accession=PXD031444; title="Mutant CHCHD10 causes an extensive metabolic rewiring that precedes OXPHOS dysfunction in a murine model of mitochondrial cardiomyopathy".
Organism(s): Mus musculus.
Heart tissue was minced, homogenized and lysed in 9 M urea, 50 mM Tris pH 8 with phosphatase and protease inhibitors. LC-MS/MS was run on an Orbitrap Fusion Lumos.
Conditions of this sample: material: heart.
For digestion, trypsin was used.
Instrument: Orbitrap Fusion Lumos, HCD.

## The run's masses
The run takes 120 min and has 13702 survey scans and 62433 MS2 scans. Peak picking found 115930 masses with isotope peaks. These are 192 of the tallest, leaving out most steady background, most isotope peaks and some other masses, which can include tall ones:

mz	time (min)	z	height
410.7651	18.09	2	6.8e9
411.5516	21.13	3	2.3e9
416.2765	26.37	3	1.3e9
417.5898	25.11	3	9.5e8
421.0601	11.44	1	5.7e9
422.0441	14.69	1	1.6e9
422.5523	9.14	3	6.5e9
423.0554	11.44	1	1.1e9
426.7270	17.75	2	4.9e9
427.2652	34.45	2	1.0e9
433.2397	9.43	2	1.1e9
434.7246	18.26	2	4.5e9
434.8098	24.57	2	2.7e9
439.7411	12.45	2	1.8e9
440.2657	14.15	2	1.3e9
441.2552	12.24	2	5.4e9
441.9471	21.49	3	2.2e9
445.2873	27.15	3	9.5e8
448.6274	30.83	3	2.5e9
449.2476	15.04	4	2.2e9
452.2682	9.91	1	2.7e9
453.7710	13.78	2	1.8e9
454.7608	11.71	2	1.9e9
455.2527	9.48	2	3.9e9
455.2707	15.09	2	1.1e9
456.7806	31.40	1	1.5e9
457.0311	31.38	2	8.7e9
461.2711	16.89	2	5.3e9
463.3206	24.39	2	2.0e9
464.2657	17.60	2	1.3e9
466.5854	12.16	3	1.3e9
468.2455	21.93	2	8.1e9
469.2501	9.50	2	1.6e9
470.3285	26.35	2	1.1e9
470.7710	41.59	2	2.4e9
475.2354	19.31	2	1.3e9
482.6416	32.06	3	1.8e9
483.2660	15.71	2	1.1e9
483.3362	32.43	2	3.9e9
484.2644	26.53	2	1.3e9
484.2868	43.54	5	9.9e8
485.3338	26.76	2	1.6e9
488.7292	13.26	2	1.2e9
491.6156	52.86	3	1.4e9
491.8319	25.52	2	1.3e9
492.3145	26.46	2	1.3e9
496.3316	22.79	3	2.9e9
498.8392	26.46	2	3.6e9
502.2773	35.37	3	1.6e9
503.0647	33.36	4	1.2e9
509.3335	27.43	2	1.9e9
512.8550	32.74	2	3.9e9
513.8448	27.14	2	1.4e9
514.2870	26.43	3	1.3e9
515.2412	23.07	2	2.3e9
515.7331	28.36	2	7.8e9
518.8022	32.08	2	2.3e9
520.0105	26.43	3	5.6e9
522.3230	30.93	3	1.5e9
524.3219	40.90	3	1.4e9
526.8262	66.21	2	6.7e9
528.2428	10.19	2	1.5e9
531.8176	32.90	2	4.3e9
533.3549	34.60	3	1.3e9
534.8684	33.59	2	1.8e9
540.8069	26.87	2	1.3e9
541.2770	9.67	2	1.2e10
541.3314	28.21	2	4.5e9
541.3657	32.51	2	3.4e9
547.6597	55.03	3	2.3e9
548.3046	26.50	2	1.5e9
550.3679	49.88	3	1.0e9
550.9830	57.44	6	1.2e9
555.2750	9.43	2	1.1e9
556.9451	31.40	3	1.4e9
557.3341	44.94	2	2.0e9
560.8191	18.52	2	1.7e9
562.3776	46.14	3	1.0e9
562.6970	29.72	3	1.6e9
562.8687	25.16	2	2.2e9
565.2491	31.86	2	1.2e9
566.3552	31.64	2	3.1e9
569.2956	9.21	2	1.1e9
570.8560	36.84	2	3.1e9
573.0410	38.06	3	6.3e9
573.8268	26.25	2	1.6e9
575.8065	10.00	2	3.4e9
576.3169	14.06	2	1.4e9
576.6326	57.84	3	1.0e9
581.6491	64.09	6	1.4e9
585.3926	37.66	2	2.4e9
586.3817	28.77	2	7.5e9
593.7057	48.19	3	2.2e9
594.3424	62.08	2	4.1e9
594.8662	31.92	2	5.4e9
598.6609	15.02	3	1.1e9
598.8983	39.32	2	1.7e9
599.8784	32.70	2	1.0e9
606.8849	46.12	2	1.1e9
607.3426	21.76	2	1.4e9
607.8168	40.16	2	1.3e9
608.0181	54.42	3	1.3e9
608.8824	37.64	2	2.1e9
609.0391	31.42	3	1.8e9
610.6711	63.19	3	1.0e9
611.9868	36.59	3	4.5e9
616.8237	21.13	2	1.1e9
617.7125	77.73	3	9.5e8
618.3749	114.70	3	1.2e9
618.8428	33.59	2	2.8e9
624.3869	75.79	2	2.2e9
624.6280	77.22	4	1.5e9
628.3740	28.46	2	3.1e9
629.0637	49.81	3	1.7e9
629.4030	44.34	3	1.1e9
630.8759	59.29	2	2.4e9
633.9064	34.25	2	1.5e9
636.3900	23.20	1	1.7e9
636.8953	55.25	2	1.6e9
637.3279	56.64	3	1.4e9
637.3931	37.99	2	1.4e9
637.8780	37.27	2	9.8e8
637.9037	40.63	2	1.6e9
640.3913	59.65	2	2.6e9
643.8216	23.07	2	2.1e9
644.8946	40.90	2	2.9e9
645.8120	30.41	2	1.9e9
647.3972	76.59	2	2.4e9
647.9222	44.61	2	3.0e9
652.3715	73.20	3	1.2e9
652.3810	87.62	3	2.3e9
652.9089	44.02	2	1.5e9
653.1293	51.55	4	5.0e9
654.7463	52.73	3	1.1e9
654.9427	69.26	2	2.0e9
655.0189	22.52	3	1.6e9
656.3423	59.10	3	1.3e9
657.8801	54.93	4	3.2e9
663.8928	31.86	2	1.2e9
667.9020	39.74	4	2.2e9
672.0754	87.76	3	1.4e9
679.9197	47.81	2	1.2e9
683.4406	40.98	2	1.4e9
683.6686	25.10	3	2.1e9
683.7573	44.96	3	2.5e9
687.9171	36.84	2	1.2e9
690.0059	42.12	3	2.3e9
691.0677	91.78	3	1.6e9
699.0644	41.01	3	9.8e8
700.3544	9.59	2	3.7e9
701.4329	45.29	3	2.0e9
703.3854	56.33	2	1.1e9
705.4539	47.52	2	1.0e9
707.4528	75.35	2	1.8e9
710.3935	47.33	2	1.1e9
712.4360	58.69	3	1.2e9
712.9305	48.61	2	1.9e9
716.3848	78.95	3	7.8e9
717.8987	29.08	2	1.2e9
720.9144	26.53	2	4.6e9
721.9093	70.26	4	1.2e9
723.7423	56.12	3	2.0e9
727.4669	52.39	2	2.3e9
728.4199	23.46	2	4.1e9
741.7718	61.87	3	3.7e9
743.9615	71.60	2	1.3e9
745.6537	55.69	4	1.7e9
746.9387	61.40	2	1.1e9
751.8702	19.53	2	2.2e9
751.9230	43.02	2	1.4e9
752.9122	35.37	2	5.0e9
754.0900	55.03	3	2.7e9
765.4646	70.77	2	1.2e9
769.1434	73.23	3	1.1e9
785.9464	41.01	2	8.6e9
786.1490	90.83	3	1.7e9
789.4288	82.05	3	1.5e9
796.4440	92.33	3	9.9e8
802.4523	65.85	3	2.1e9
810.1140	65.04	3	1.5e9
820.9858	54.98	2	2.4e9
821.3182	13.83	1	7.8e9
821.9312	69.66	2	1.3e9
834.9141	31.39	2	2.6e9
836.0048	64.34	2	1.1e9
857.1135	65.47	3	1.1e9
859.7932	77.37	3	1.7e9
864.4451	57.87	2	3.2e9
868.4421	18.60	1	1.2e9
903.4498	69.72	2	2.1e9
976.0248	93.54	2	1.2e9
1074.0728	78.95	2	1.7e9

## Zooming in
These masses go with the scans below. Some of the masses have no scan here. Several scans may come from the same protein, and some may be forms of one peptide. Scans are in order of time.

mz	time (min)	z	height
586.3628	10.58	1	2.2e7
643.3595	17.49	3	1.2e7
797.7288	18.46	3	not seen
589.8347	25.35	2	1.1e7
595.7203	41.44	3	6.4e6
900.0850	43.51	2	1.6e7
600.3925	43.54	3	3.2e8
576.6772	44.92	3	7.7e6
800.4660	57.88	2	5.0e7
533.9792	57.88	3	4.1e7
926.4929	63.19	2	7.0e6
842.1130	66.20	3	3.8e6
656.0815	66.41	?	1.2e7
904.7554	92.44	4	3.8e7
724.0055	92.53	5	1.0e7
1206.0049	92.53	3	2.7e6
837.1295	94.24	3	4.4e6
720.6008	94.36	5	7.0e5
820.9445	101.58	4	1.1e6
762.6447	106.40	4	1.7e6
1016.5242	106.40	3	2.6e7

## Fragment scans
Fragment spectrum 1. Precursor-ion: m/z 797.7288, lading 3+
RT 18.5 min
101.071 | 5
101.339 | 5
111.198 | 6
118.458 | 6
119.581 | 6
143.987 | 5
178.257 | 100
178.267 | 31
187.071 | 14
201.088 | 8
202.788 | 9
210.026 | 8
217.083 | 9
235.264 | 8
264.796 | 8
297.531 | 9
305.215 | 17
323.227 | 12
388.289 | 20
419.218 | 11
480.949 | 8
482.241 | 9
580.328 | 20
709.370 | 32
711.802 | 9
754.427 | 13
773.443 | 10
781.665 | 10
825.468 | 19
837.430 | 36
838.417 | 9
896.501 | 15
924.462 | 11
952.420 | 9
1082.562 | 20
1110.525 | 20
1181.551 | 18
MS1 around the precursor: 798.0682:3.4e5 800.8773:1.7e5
Ions assigned:
- immonium Q, 101.07
- y2-H2O, 217.08
- intact tag, 305.22
- b3, 580.33
- b4, 709.37
- y4, 754.43
- y5, 825.47
- b5, 837.43
- y6, 896.50
- b6, 924.46
- y8, 1082.56
- b8, 1110.53
Likeliest peptide: (tmtpro)-SSTEQSGEAQGEAAK(tmtpro)SES
Certainty: 99%
From: cAMP-dependent protein kinase inhibitor alpha (Pkia, P63248)

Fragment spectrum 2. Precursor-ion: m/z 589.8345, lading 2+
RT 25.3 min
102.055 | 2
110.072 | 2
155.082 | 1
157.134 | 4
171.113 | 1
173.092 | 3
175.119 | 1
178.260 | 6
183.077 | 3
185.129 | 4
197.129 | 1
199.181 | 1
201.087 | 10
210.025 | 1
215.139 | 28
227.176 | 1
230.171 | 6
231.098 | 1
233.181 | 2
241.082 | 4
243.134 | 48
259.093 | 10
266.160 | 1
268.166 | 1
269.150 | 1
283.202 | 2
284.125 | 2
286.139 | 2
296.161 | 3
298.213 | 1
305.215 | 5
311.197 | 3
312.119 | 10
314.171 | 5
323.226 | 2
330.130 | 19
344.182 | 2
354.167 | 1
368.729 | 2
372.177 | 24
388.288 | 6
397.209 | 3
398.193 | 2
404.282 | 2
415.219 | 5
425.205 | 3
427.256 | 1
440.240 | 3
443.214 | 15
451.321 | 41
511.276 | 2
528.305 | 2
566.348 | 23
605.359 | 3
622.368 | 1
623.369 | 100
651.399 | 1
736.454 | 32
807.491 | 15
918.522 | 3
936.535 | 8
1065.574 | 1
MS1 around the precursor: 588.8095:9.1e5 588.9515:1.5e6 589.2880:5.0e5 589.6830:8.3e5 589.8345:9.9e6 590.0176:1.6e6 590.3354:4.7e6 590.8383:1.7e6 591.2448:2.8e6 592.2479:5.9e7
Ions assigned:
- immonium E, 102.06
- internal AL-CO, 157.13
- internal LG, 171.11
- internal EA-CO, 173.09
- internal EA-H2O, 183.08
- internal AL, 185.13
- internal EA, 201.09
- a2, 215.14
- internal EE-CO, 231.10
- internal EE-H2O, 241.08
- b2, 243.13
- internal EE, 259.09
- internal LGD, 286.14
- internal EAL-H2O, 296.16
- intact tag, 305.22
- internal EEA-H2O, 312.12
- internal EAL, 314.17
- internal EEA, 330.13
- a3, 344.18
- b3-H2O, 354.17
- y4(2+), 368.73
- b3, 372.18
- a4, 415.22
- b4-H2O, 425.21
- b4, 443.21
- y1, 451.32
- y2, 566.35
- y3-H2O, 605.36
- y3, 623.37
- y4, 736.45
- y5, 807.49
- y6-H2O, 918.52
- y6, 936.54
- y7, 1065.57
Likeliest peptide: IEEALGDK(tmtpro)
Certainty: 99%
From: Beta-enolase (Eno3, P21550)

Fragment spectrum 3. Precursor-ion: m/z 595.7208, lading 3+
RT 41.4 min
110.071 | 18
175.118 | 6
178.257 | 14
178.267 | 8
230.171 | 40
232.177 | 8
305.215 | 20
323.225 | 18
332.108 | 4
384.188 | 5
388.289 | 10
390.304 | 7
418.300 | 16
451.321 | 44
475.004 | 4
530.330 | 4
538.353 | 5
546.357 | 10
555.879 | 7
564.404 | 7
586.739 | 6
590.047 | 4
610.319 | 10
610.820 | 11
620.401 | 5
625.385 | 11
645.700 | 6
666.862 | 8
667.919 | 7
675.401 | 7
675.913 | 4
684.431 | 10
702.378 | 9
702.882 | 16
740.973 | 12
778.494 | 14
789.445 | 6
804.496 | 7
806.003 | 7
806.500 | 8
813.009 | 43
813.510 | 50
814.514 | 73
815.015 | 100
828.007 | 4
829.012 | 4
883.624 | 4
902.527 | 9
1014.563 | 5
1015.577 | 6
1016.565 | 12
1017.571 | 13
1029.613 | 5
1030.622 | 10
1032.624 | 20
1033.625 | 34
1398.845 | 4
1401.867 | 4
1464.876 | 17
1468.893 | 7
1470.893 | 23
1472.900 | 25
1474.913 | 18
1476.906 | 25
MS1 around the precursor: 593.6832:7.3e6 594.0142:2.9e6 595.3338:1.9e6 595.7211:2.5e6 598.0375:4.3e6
Ions assigned:
- intact tag, 305.22
- a1, 390.30
- b1, 418.30
- y1, 451.32
- b2, 546.36
- y4(2+), 555.88
- p-NH3(3+), 590.05
- y5(2+), 620.40
- b6(2+), 667.92
- b3, 675.40
- y6-NH3(2+), 675.91
- y6(2+), 684.43
- b4, 789.45
- y2, 883.62
- b5, 902.53
Likeliest peptide: (tmtpro)-LQENLK(tmtpro)K(tmtpro)
Certainty: 80%
Next best: (tmtpro)-IQENLK(tmtpro)K(tmtpro) (10%)
Mass alone cannot separate the I and L versions.
From: (E3-independent) E2 ubiquitin-conjugating enzyme UBE2O (Ube2o, Q6ZPJ3) (or a close relative)

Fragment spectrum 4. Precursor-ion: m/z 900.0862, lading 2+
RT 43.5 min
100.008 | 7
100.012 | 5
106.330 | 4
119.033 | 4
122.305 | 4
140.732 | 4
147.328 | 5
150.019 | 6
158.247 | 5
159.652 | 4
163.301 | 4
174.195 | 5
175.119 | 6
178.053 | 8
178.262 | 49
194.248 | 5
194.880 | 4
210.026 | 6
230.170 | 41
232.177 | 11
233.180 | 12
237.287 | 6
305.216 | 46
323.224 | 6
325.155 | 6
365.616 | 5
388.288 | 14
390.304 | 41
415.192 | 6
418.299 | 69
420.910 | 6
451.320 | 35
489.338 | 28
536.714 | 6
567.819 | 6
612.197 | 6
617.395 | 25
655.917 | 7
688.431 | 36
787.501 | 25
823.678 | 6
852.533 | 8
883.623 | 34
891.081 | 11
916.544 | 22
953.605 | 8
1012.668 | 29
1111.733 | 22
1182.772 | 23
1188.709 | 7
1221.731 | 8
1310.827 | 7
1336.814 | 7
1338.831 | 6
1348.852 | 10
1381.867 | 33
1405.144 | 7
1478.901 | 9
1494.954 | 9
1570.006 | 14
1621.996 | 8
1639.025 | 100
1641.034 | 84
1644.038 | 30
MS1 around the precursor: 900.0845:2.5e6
Ions assigned:
- intact tag, 305.22
- a1, 390.30
- b1, 418.30
- y1, 451.32
- b2, 489.34
- b3, 617.40
- y6(2+), 655.92
- b4, 688.43
- b5, 787.50
- y2, 883.62
- p-H2O(2+), 891.08
- b6, 916.54
- y3, 1012.67
- y4, 1111.73
- y5, 1182.77
- y6, 1310.83
- b7, 1348.85
- y7, 1381.87
Likeliest peptide: (tmtpro)-IAQAVEK(tmtpro)K(tmtpro)
Certainty: 99%
From: Beta-enolase (Eno3, P21550)

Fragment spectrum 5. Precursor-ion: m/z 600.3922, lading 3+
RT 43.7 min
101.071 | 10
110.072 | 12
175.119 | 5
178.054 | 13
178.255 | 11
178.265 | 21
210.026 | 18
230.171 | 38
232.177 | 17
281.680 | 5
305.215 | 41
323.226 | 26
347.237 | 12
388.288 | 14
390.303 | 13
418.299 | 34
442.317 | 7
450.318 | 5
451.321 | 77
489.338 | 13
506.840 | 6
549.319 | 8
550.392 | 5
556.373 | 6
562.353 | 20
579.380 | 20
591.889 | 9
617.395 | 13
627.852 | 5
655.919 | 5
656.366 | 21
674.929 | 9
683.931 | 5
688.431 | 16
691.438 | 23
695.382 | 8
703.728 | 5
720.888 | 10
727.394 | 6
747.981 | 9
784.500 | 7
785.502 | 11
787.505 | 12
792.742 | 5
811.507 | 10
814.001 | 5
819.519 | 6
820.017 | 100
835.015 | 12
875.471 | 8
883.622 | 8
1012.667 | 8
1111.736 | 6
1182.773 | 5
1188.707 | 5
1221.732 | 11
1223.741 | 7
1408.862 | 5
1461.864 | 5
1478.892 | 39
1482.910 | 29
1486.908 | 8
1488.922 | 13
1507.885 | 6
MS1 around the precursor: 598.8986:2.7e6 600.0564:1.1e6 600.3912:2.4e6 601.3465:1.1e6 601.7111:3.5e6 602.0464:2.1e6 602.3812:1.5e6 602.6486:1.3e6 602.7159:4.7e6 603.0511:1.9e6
Same neutral mass as scan 4, at another charge and at about the same time. The peaks in common include scan 4's b4, b5, y1, y2, y3, y4, y5 and y6(2+).
Ions assigned:
- immonium Q, 101.07
- intact tag, 305.22
- a1, 390.30
- b1, 418.30
- y2(2+), 442.32
- y1, 451.32
- b2, 489.34
- y3(2+), 506.84
- y4(2+), 556.37
- y5(2+), 591.89
- b3, 617.40
- y6(2+), 655.92
- b7(2+), 674.93
- b4, 688.43
- y7(2+), 691.44
- b5, 787.51
- y2, 883.62
- y3, 1012.67
- y4, 1111.74
- y5, 1182.77
Likeliest peptide: (tmtpro)-IAQAVEK(tmtpro)K(tmtpro)
Certainty: 99%
From: Beta-enolase (Eno3, P21550)

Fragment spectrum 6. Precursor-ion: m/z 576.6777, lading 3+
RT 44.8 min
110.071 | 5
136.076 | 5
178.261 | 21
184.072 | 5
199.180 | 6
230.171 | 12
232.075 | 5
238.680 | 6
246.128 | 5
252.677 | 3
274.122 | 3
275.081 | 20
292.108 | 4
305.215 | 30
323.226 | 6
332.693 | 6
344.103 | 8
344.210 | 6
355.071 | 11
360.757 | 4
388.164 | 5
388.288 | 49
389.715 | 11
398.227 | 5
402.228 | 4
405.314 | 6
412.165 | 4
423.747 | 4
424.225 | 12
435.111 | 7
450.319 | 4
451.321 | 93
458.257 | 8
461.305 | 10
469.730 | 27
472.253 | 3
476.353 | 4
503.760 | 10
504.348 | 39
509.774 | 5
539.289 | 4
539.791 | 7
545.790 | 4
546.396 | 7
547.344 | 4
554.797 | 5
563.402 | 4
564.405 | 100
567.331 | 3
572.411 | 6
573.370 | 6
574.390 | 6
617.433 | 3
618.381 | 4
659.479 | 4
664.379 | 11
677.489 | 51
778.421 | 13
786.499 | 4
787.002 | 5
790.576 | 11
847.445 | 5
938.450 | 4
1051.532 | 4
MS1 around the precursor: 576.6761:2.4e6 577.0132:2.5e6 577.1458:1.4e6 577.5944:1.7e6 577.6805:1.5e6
Ions assigned:
- internal AC(cam), 232.08
- internal C(cam)L-CO, 246.13
- b2(2+), 252.68
- internal C(cam)L, 274.12
- internal C(cam)N, 275.08
- intact tag, 305.22
- b3(2+), 332.69
- internal NC(cam)L, 388.16
- b4(2+), 389.72
- a1, 405.31
- internal C(cam)NC(cam), 435.11
- y1, 451.32
- b5(2+), 469.73
- a2, 476.35
- b2, 504.35
- y2-H2O, 546.40
- y2, 564.41
- y3-H2O, 659.48
- b3, 664.38
- y3, 677.49
- b4, 778.42
- y4, 790.58
- b5, 938.45
- b6, 1051.53
Likeliest peptide: K(tmtpro)AC(cam)NC(cam)LLLK(tmtpro)
Certainty: 90%
From: Beta-enolase (Eno3, P21550) (or a close relative)

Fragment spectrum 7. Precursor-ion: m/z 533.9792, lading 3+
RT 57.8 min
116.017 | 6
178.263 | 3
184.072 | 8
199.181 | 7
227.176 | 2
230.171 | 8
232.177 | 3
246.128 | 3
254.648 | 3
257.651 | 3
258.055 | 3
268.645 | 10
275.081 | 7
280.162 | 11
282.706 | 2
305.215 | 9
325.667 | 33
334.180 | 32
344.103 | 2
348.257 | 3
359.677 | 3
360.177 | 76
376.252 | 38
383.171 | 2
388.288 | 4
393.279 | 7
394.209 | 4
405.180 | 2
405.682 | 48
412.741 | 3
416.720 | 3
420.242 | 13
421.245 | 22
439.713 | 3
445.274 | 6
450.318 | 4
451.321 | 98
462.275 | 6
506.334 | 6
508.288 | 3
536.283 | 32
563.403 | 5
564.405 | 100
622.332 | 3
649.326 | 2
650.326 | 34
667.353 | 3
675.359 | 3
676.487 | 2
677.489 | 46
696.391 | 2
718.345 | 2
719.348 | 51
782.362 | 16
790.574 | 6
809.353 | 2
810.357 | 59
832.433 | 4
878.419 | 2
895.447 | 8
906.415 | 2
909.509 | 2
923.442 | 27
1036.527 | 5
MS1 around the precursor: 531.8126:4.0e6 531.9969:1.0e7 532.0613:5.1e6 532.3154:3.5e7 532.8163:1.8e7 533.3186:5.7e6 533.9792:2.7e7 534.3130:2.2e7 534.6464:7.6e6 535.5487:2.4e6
Compared with scan 6, the neutral mass is about 128.10 Da lighter. Shared peaks include scan 6's y1, y2, y3 and y4. Moved by the same mass: scan 6's b2 to 376.25 (b1 here), b3 to 536.28 (b2 here), b4 to 650.33 (b3 here), b5 to 810.36 (b4 here), b6 to 923.44 (b5 here).
Ions assigned:
- internal LL-CO, 199.18
- internal LL, 227.18
- internal C(cam)N, 275.08
- y2(2+), 282.71
- intact tag, 305.22
- a1, 348.26
- b1, 376.25
- y1, 451.32
- a2, 508.29
- b2, 536.28
- y2, 564.41
- a3, 622.33
- b3, 650.33
- y3, 677.49
- a4, 782.36
- y4, 790.57
- b4, 810.36
- a5, 895.45
- b5-NH3, 906.42
- b5, 923.44
- b6, 1036.53
Likeliest peptide: (tmtpro)-AC(cam)NC(cam)LLLK(tmtpro)
Certainty: 99%
From: Beta-enolase (Eno3, P21550) (or a close relative)

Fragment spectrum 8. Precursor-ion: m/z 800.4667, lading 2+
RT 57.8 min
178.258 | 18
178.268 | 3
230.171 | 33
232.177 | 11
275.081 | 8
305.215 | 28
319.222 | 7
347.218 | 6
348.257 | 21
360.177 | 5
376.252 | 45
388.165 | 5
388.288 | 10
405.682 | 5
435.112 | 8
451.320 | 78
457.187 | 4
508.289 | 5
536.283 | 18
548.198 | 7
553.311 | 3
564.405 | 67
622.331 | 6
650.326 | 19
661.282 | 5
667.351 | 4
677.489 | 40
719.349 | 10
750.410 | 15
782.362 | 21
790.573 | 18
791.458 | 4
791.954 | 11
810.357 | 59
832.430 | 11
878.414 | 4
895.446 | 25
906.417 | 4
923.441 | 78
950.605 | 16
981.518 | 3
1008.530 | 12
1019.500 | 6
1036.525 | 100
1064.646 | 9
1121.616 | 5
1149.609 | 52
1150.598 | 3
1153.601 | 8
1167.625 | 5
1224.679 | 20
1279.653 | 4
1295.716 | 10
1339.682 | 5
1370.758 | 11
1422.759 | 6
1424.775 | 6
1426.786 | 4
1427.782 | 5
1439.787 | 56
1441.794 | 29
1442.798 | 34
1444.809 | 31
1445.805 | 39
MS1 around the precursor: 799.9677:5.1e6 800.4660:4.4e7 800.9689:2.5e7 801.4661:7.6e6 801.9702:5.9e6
Same neutral mass as scan 7, at another charge and at about the same time. The peaks in common include scan 7's b3, b4, b5, b6, y1, y2, y3 and y4.
Ions assigned:
- internal C(cam)N, 275.08
- intact tag, 305.22
- a1, 348.26
- b1, 376.25
- internal NC(cam)L, 388.17
- internal C(cam)NC(cam), 435.11
- y1, 451.32
- a2, 508.29
- b2, 536.28
- internal C(cam)NC(cam)L, 548.20
- y2, 564.41
- a3, 622.33
- b3, 650.33
- y3, 677.49
- a4, 782.36
- y4, 790.57
- p-H2O(2+), 791.46
- p-NH3(2+), 791.95
- b4, 810.36
- a5, 895.45
- b5-NH3, 906.42
- b5, 923.44
- y5, 950.61
- a6, 1008.53
- b6-NH3, 1019.50
- b6, 1036.53
- y6, 1064.65
- a7, 1121.62
- b7, 1149.61
- y7, 1224.68
Likeliest peptide: (tmtpro)-AC(cam)NC(cam)LLLK(tmtpro)
Certainty: 99%
From: Beta-enolase (Eno3, P21550) (or a close relative)

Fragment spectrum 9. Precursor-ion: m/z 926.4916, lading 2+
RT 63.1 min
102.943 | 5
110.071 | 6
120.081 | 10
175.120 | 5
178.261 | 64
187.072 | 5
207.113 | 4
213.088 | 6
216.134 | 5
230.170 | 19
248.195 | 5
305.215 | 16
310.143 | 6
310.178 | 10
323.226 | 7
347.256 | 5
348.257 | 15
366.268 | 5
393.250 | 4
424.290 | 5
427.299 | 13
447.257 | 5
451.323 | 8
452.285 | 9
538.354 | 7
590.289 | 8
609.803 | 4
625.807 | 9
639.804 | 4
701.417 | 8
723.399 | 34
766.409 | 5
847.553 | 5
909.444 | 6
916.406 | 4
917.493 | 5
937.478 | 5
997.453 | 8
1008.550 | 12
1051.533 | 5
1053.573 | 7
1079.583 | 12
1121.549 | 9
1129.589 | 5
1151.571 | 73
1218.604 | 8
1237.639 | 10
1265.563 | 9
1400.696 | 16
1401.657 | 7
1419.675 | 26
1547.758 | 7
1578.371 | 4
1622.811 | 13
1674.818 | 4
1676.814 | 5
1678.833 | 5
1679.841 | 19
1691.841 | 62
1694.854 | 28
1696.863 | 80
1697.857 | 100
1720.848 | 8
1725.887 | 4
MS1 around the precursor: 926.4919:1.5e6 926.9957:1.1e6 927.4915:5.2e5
Ions assigned: -
Likeliest peptide: no peptide assigned

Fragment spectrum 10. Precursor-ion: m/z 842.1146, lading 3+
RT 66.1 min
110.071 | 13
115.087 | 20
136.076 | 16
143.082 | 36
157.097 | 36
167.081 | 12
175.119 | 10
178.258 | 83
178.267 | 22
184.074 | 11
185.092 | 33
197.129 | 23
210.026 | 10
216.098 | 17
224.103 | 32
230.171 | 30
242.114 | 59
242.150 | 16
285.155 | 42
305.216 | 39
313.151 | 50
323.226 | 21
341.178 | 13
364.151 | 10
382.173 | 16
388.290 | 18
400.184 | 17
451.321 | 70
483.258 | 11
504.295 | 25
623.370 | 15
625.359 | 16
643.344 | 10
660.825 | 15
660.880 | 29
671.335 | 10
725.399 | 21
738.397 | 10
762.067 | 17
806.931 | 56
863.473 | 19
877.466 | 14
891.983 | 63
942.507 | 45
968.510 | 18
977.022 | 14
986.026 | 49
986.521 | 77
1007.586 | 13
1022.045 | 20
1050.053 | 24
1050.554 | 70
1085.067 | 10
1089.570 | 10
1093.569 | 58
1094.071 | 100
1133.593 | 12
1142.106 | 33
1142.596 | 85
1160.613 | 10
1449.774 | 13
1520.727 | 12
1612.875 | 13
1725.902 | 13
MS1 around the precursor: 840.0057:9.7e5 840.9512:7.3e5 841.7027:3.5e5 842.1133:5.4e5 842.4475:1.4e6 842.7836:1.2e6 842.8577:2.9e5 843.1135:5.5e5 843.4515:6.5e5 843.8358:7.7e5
Ions assigned:
- a2, 115.09
- immonium Y, 136.08
- b2, 143.08
- internal PS-CO, 157.10
- internal PS-H2O, 167.08
- internal PS, 185.09
- internal VP, 197.13
- internal SGA, 216.10
- internal PSG-H2O, 224.10
- internal PSG, 242.11
- b3, 242.15
- intact tag, 305.22
- internal PSGA, 313.15
- internal YEA, 364.15
- internal PSGAS, 400.18
- y1, 451.32
- b6, 483.26
- y6(2+), 504.30
- y3, 623.37
- y8(2+), 625.36
- y9(2+), 660.88
- y10(2+), 725.40
- y4, 738.40
- y11(2+), 806.93
- y12(2+), 863.47
- y5-NH3, 877.47
- y13(2+), 891.98
- y14(2+), 942.51
- y15-H2O(2+), 977.02
- y15(2+), 986.03
- y15(2+) isotope, 986.52
- y6, 1007.59
- y17(2+), 1050.05
- y18(2+), 1093.57
- y18(2+) isotope, 1094.07
- y19-NH3(2+), 1133.59
- y19(2+), 1142.11
Likeliest peptide: AAVPSGASTGIYEALELRDGDK(tmtpro)
Certainty: 99%
From: Beta-enolase (Eno3, P21550) (or a close relative)

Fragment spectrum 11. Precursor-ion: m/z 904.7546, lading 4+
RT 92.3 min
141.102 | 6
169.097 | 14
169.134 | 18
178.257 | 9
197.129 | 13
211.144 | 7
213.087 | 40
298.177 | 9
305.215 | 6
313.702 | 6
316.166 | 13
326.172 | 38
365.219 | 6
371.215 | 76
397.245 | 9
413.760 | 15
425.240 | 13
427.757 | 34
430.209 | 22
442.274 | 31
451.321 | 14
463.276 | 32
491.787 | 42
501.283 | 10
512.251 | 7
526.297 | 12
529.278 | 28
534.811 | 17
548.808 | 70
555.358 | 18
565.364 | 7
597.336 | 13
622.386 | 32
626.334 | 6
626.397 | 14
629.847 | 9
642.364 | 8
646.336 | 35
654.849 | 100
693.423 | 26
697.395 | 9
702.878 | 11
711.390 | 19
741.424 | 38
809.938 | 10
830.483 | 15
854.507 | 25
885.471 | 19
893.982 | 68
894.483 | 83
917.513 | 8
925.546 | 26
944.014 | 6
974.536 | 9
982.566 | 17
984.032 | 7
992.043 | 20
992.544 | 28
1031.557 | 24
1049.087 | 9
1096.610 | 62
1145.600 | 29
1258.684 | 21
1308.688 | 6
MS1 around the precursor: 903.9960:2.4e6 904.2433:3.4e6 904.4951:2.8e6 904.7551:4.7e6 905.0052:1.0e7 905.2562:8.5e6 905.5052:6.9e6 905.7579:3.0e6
Ions assigned:
- internal PA-CO, 141.10
- internal PA, 169.10
- internal PV-CO, 169.13
- internal PV, 197.13
- internal LP, 211.14
- internal PD, 213.09
- intact tag, 305.22
- b3(2+), 313.70
- internal PAF, 316.17
- internal PDL, 326.17
- internal PVPA, 365.22
- b4(2+), 371.22
- internal PDLV, 425.24
- b5(2+), 427.76
- internal PAFN, 430.21
- b1, 442.27
- y1, 451.32
- b6(2+), 463.28
- b7(2+), 491.79
- internal PAFNV, 529.28
- b8(2+), 548.81
- b2, 555.36
- y2, 565.36
- b9(2+), 597.34
- y3, 622.39
- internal PVPAFN, 626.33
- b3, 626.40
- y10(2+), 629.85
- internal PAFNVI, 642.36
- b10-NH3(2+), 646.34
- b10(2+), 654.85
- y4, 693.42
- b11-NH3(2+), 702.88
- b11(2+), 711.39
- b4, 741.42
- y13(2+), 809.94
- y5, 830.48
- b5, 854.51
- y15-NH3(2+), 885.47
- y15(2+), 893.98
- y15(2+) isotope, 894.48
- y6, 917.51
- b6, 925.55
- y7, 974.54
- b7, 982.57
- y17(2+), 992.04
- y17(2+) isotope, 992.54
- y8, 1031.56
- b8, 1096.61
- y9, 1145.60
- y10, 1258.68
- b10, 1308.69
Likeliest peptide: (tmtpro)-HIADLAGNPDLVLPVPAFNVINGGSHAGNK(tmtpro)
Certainty: 99%
From: Beta-enolase (Eno3, P21550)

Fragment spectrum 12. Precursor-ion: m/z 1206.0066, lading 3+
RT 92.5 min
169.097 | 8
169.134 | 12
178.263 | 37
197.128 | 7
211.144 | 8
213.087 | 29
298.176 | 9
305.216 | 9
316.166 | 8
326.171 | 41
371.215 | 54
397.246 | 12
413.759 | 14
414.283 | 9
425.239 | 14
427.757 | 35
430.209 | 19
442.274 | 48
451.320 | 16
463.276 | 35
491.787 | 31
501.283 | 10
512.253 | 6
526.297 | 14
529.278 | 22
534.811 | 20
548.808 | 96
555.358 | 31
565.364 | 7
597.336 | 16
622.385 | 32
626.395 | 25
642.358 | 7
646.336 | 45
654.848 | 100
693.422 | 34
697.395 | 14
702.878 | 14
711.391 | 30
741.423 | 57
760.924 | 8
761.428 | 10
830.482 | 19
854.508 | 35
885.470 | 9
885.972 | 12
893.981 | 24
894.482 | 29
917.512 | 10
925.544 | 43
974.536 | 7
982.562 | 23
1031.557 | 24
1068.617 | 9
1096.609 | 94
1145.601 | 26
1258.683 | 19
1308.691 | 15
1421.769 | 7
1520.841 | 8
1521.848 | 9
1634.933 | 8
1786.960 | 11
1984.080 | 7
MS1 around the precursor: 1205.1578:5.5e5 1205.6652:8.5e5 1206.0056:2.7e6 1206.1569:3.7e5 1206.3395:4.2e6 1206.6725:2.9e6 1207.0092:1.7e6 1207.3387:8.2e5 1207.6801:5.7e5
The same neutral mass as scan 11, at another charge and at about the same time. Recurring here: that scan's y4, y5, y6, y7, y8, y9, y10 and y15(2+).
Ions assigned:
- internal PA, 169.10
- internal PV-CO, 169.13
- internal PV, 197.13
- internal LP, 211.14
- internal PD, 213.09
- intact tag, 305.22
- internal PAF, 316.17
- internal PDL, 326.17
- b4(2+), 371.22
- a1, 414.28
- internal PDLV, 425.24
- b5(2+), 427.76
- internal PAFN, 430.21
- b1, 442.27
- y1, 451.32
- b6(2+), 463.28
- b7(2+), 491.79
- internal PAFNV, 529.28
- b8(2+), 548.81
- b2, 555.36
- y2, 565.36
- b9(2+), 597.34
- y3, 622.39
- b3, 626.40
- internal PAFNVI, 642.36
- b10-NH3(2+), 646.34
- b10(2+), 654.85
- y4, 693.42
- b11-NH3(2+), 702.88
- b11(2+), 711.39
- b4, 741.42
- b12(2+), 760.92
- b12(2+) isotope, 761.43
- y5, 830.48
- b5, 854.51
- y15-NH3(2+), 885.47
- y15-NH3(2+) isotope, 885.97
- y15(2+), 893.98
- y15(2+) isotope, 894.48
- y6, 917.51
- b6, 925.54
- y7, 974.54
- b7, 982.56
- y8, 1031.56
- a8, 1068.62
- b8, 1096.61
- y9, 1145.60
- y10, 1258.68
- b10, 1308.69
- b11, 1421.77
- b12, 1520.84
- b12 isotope, 1521.85
- y15, 1786.96
Likeliest peptide: (tmtpro)-HIADLAGNPDLVLPVPAFNVINGGSHAGNK(tmtpro)
Certainty: 99%
From: Beta-enolase (Eno3, P21550)

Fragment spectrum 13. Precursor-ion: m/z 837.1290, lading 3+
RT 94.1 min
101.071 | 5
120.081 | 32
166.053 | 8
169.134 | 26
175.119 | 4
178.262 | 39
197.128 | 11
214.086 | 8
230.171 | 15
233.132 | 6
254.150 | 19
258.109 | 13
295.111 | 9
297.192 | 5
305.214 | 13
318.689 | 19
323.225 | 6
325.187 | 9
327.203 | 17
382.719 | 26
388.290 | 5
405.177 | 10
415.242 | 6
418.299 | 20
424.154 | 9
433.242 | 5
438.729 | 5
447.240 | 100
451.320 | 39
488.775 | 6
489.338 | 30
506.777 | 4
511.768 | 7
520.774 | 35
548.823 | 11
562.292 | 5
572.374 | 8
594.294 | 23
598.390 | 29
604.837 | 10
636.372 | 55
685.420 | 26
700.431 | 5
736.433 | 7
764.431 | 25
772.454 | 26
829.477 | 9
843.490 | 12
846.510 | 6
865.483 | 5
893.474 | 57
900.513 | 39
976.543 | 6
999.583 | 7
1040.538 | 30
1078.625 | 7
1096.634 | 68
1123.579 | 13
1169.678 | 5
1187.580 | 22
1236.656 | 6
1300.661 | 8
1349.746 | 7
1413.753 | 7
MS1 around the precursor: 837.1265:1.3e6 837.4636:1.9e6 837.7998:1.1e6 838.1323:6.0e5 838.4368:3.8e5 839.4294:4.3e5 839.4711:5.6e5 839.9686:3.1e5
Ions assigned:
- immonium Q, 101.07
- immonium F, 120.08
- internal PV-CO, 169.13
- internal PV, 197.13
- internal PVG, 254.15
- internal QE, 258.11
- internal FM(ox), 295.11
- intact tag, 305.21
- internal PVGA, 325.19
- internal QEF, 405.18
- b1, 418.30
- internal EFM(ox), 424.15
- y1, 451.32
- b2, 489.34
- y8(2+), 548.82
- b3-CH4SO, 572.37
- y2, 598.39
- b3, 636.37
- y3, 685.42
- b4-CH4SO, 700.43
- a4, 736.43
- b4, 764.43
- y4, 772.45
- b5-CH4SO, 829.48
- y5, 843.49
- a5, 865.48
- b5, 893.47
- y6, 900.51
- b6-CH4SO, 976.54
- y7, 999.58
- b6, 1040.54
- y8-H2O, 1078.63
- y8, 1096.63
- b7-CH4SO, 1123.58
- b7, 1187.58
- b8-CH4SO, 1236.66
- b8, 1300.66
- b9-CH4SO, 1349.75
- b9, 1413.75
Likeliest peptide: (tmtpro)-LAM(ox)QEFM(ox)ILPVGASSFK(tmtpro)
Certainty: 99%
From: Beta-enolase (Eno3, P21550)

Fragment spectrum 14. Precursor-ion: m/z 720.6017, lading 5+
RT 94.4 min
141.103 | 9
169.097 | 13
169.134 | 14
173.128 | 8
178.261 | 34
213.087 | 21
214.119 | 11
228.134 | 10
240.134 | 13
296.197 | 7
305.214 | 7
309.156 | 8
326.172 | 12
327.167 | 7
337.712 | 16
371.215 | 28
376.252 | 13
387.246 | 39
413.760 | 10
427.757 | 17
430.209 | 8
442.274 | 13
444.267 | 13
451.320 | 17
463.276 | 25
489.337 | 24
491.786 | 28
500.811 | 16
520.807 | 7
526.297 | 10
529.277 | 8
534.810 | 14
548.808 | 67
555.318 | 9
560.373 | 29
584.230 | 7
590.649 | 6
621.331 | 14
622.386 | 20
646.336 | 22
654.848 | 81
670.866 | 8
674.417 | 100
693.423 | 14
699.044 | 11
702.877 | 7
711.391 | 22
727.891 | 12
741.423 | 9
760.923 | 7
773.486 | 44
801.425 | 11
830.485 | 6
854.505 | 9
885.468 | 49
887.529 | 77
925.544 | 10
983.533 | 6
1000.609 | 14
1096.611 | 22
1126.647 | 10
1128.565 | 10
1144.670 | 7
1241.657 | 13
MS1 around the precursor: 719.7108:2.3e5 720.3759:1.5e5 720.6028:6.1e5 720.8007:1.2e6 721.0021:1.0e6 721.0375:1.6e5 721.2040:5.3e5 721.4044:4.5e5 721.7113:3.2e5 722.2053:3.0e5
Against scan 11, this peptide measures about 17.02 Da lighter. Shared peaks include that scan's b8, b8(2+), b10(2+), b11(2+), y1, y3, y4 and y5. Moved by the same mass, divided by the ion's charge: scan 11's y9 to 1128.57, y10 to 1241.66, y10(2+) to 621.33, y13(2+) to 801.43, y15(2+) to 885.47.
Ions assigned:
- internal PA-CO, 141.10
- internal PA, 169.10
- internal PD, 213.09
- internal NV, 214.12
- intact tag, 305.21
- internal PDL, 326.17
- b4(2+), 371.22
- b5(2+), 427.76
- internal PAFN, 430.21
- b1, 442.27
- y1, 451.32
- b6(2+), 463.28
- b7(2+), 491.79
- internal PAFNV, 529.28
- b8(2+), 548.81
- y15(3+), 590.65
- y10(2+), 621.33
- y3, 622.39
- b10-NH3(2+), 646.34
- b10(2+), 654.85
- y11(2+), 670.87
- y4, 693.42
- b11-NH3(2+), 702.88
- b11(2+), 711.39
- y12(2+), 727.89
- b4, 741.42
- b12(2+), 760.92
- y13(2+), 801.43
- y5, 830.49
- b5, 854.51
- y15(2+), 885.47
- b6, 925.54
- y17(2+), 983.53
- b8, 1096.61
- y9, 1128.57
- y10, 1241.66
Likeliest peptide: (tmtpro)-HIADLAGNPDLVLPVPAFNVIN(-nh3)GGSHAGNK(tmtpro)
Certainty: 70%
From: Beta-enolase (Eno3, P21550), if the peptide is right

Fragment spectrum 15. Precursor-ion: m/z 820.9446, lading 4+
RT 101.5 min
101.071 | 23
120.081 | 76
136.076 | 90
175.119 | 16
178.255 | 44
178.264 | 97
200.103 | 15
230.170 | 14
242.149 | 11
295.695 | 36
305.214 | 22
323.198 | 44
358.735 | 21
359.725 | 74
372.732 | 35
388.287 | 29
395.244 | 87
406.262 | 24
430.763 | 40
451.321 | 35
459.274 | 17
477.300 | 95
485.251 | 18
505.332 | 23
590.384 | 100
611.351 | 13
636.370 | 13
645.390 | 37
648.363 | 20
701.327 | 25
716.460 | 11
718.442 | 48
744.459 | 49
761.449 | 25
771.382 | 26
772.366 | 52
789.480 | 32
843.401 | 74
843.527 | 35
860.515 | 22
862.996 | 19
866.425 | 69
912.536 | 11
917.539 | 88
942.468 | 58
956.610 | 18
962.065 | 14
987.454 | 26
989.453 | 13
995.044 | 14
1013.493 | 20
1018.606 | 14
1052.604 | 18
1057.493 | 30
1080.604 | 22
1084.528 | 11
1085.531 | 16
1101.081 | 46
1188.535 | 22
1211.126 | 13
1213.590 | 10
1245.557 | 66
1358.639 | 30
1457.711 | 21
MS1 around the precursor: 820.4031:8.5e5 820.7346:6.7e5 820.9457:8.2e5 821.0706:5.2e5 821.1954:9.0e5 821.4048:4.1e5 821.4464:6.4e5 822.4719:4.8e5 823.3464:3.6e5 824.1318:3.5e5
Ions assigned:
- immonium Q, 101.07
- immonium F, 120.08
- immonium Y, 136.08
- y1, 175.12
- internal QA, 200.10
- internal IQ, 242.15
- intact tag, 305.21
- b1, 406.26
- b2, 477.30
- y3, 485.25
- b3, 590.38
- internal PDK(tmtpro), 645.39
- y5, 701.33
- b4, 718.44
- internal PDK(tmtpro)V, 744.46
- y6, 772.37
- b5, 789.48
- y7, 843.40
- internal PDK(tmtpro)VV, 843.53
- b6, 860.52
- b11(2+), 863.00
- b12(2+), 912.54
- b7, 917.54
- y8, 942.47
- internal PDK(tmtpro)VVI, 956.61
- b13(2+), 962.07
- y15(2+), 995.04
- b14(2+), 1018.61
- a8, 1052.60
- y9, 1057.49
- b8, 1080.60
- y17(2+), 1101.08
- y10, 1188.54
- y19(2+), 1211.13
- y11, 1245.56
- y12, 1358.64
- y13, 1457.71
Likeliest peptide: (tmtpro)-TAIQAAGYPDK(tmtpro)VVIGMDVAASEFYR
Certainty: 99%
From: Beta-enolase (Eno3, P21550)
Probably mixed in: (tmtpro)-TVMDDFAQFLDTC(cam)C(cam)K(tmtpro) (3+), giving y1 451.32, b2 505.33, y2 611.35, b3 636.37, y3 771.38, b5 866.43, y5 987.45, b6 1013.49, b7 1084.53

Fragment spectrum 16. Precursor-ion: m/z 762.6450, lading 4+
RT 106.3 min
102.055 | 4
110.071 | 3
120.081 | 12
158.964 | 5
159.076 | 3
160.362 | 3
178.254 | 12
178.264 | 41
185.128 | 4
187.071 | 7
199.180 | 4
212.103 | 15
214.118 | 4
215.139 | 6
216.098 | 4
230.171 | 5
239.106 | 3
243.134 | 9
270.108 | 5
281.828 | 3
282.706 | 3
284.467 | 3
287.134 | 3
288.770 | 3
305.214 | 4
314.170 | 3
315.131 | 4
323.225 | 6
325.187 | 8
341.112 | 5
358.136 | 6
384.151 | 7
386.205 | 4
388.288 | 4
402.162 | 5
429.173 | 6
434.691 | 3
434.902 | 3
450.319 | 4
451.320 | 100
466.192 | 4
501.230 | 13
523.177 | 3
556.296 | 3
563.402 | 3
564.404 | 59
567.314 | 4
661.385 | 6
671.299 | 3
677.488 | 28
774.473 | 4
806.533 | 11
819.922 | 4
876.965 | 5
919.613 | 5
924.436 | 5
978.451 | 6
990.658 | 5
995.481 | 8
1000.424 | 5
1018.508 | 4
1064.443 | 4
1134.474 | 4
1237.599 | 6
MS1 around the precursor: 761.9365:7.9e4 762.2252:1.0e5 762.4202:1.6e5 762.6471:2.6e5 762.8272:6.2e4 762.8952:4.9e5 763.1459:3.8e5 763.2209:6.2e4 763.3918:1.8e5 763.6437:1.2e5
Ions assigned:
- immonium E, 102.06
- immonium F, 120.08
- a2, 159.08
- internal AL, 185.13
- b2, 187.07
- internal PN, 212.10
- internal NV, 214.12
- internal LE-CO, 215.14
- internal TN, 216.10
- internal LE, 243.13
- b3-H2O, 270.11
- y2(2+), 282.71
- internal ATN, 287.13
- intact tag, 305.21
- internal EAL, 314.17
- internal NEA, 315.13
- internal PNI, 325.19
- internal ENN, 358.14
- b4-H2O, 384.15
- internal ATNV, 386.21
- b4, 402.16
- internal NNEA, 429.17
- y1, 451.32
- b5, 501.23
- y2, 564.40
- internal PNILE, 567.31
- y3, 677.49
- y4, 806.53
- y5, 919.61
- y6, 990.66
- b12, 1134.47
Likeliest peptide: DATNVGDEGGFAPNILENNEALELLK(tmtpro)
Certainty: 90%
From: Beta-enolase (Eno3, P21550)

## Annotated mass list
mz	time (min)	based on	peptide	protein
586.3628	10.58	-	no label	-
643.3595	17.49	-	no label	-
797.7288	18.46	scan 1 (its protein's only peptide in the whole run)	(tmtpro)-SSTEQSGEAQGEAAK(tmtpro)SES	Pkia (rests on one peptide)
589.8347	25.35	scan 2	IEEALGDK(tmtpro)	Eno3
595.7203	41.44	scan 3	(tmtpro)-LQENLK(tmtpro)K(tmtpro) (I or L uncertain)	Ube2o (or a close relative)
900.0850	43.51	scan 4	(tmtpro)-IAQAVEK(tmtpro)K(tmtpro)	Eno3
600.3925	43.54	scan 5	(tmtpro)-IAQAVEK(tmtpro)K(tmtpro)	Eno3
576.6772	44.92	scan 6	K(tmtpro)AC(cam)NC(cam)LLLK(tmtpro)	Eno3 (or a close relative)
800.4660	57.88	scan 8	(tmtpro)-AC(cam)NC(cam)LLLK(tmtpro)	Eno3 (or a close relative)
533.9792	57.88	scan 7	(tmtpro)-AC(cam)NC(cam)LLLK(tmtpro)	Eno3 (or a close relative)
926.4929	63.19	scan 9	no label	-
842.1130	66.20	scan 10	AAVPSGASTGIYEALELRDGDK(tmtpro)	Eno3 (or a close relative)
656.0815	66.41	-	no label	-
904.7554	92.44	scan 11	(tmtpro)-HIADLAGNPDLVLPVPAFNVINGGSHAGNK(tmtpro)	Eno3
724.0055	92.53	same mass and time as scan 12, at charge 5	(tmtpro)-HIADLAGNPDLVLPVPAFNVINGGSHAGNK(tmtpro)	Eno3
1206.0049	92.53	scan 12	(tmtpro)-HIADLAGNPDLVLPVPAFNVINGGSHAGNK(tmtpro)	Eno3
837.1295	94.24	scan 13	(tmtpro)-LAM(ox)QEFM(ox)ILPVGASSFK(tmtpro)	Eno3
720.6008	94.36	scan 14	(tmtpro)-HIADLAGNPDLVLPVPAFNVIN(-nh3)GGSHAGNK(tmtpro) (uncertain)	Eno3, if the peptide is right
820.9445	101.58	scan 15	(tmtpro)-TAIQAAGYPDK(tmtpro)VVIGMDVAASEFYR	Eno3
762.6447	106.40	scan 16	DATNVGDEGGFAPNILENNEALELLK(tmtpro)	Eno3
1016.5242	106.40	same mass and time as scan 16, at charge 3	DATNVGDEGGFAPNILENNEALELLK(tmtpro)	Eno3

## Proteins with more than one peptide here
- Scans 2, 4, 5, 6, 7, 8, 10, 11, 12, 13, 15 and 16: 9 peptides of Beta-enolase (Eno3, P21550). These scans cover residues 33-54, 133-179, 203-253, 328-343 and 413-420 of its 434 residues. 3 of the peptides could also come from a close relative. Scan 14 may belong here too.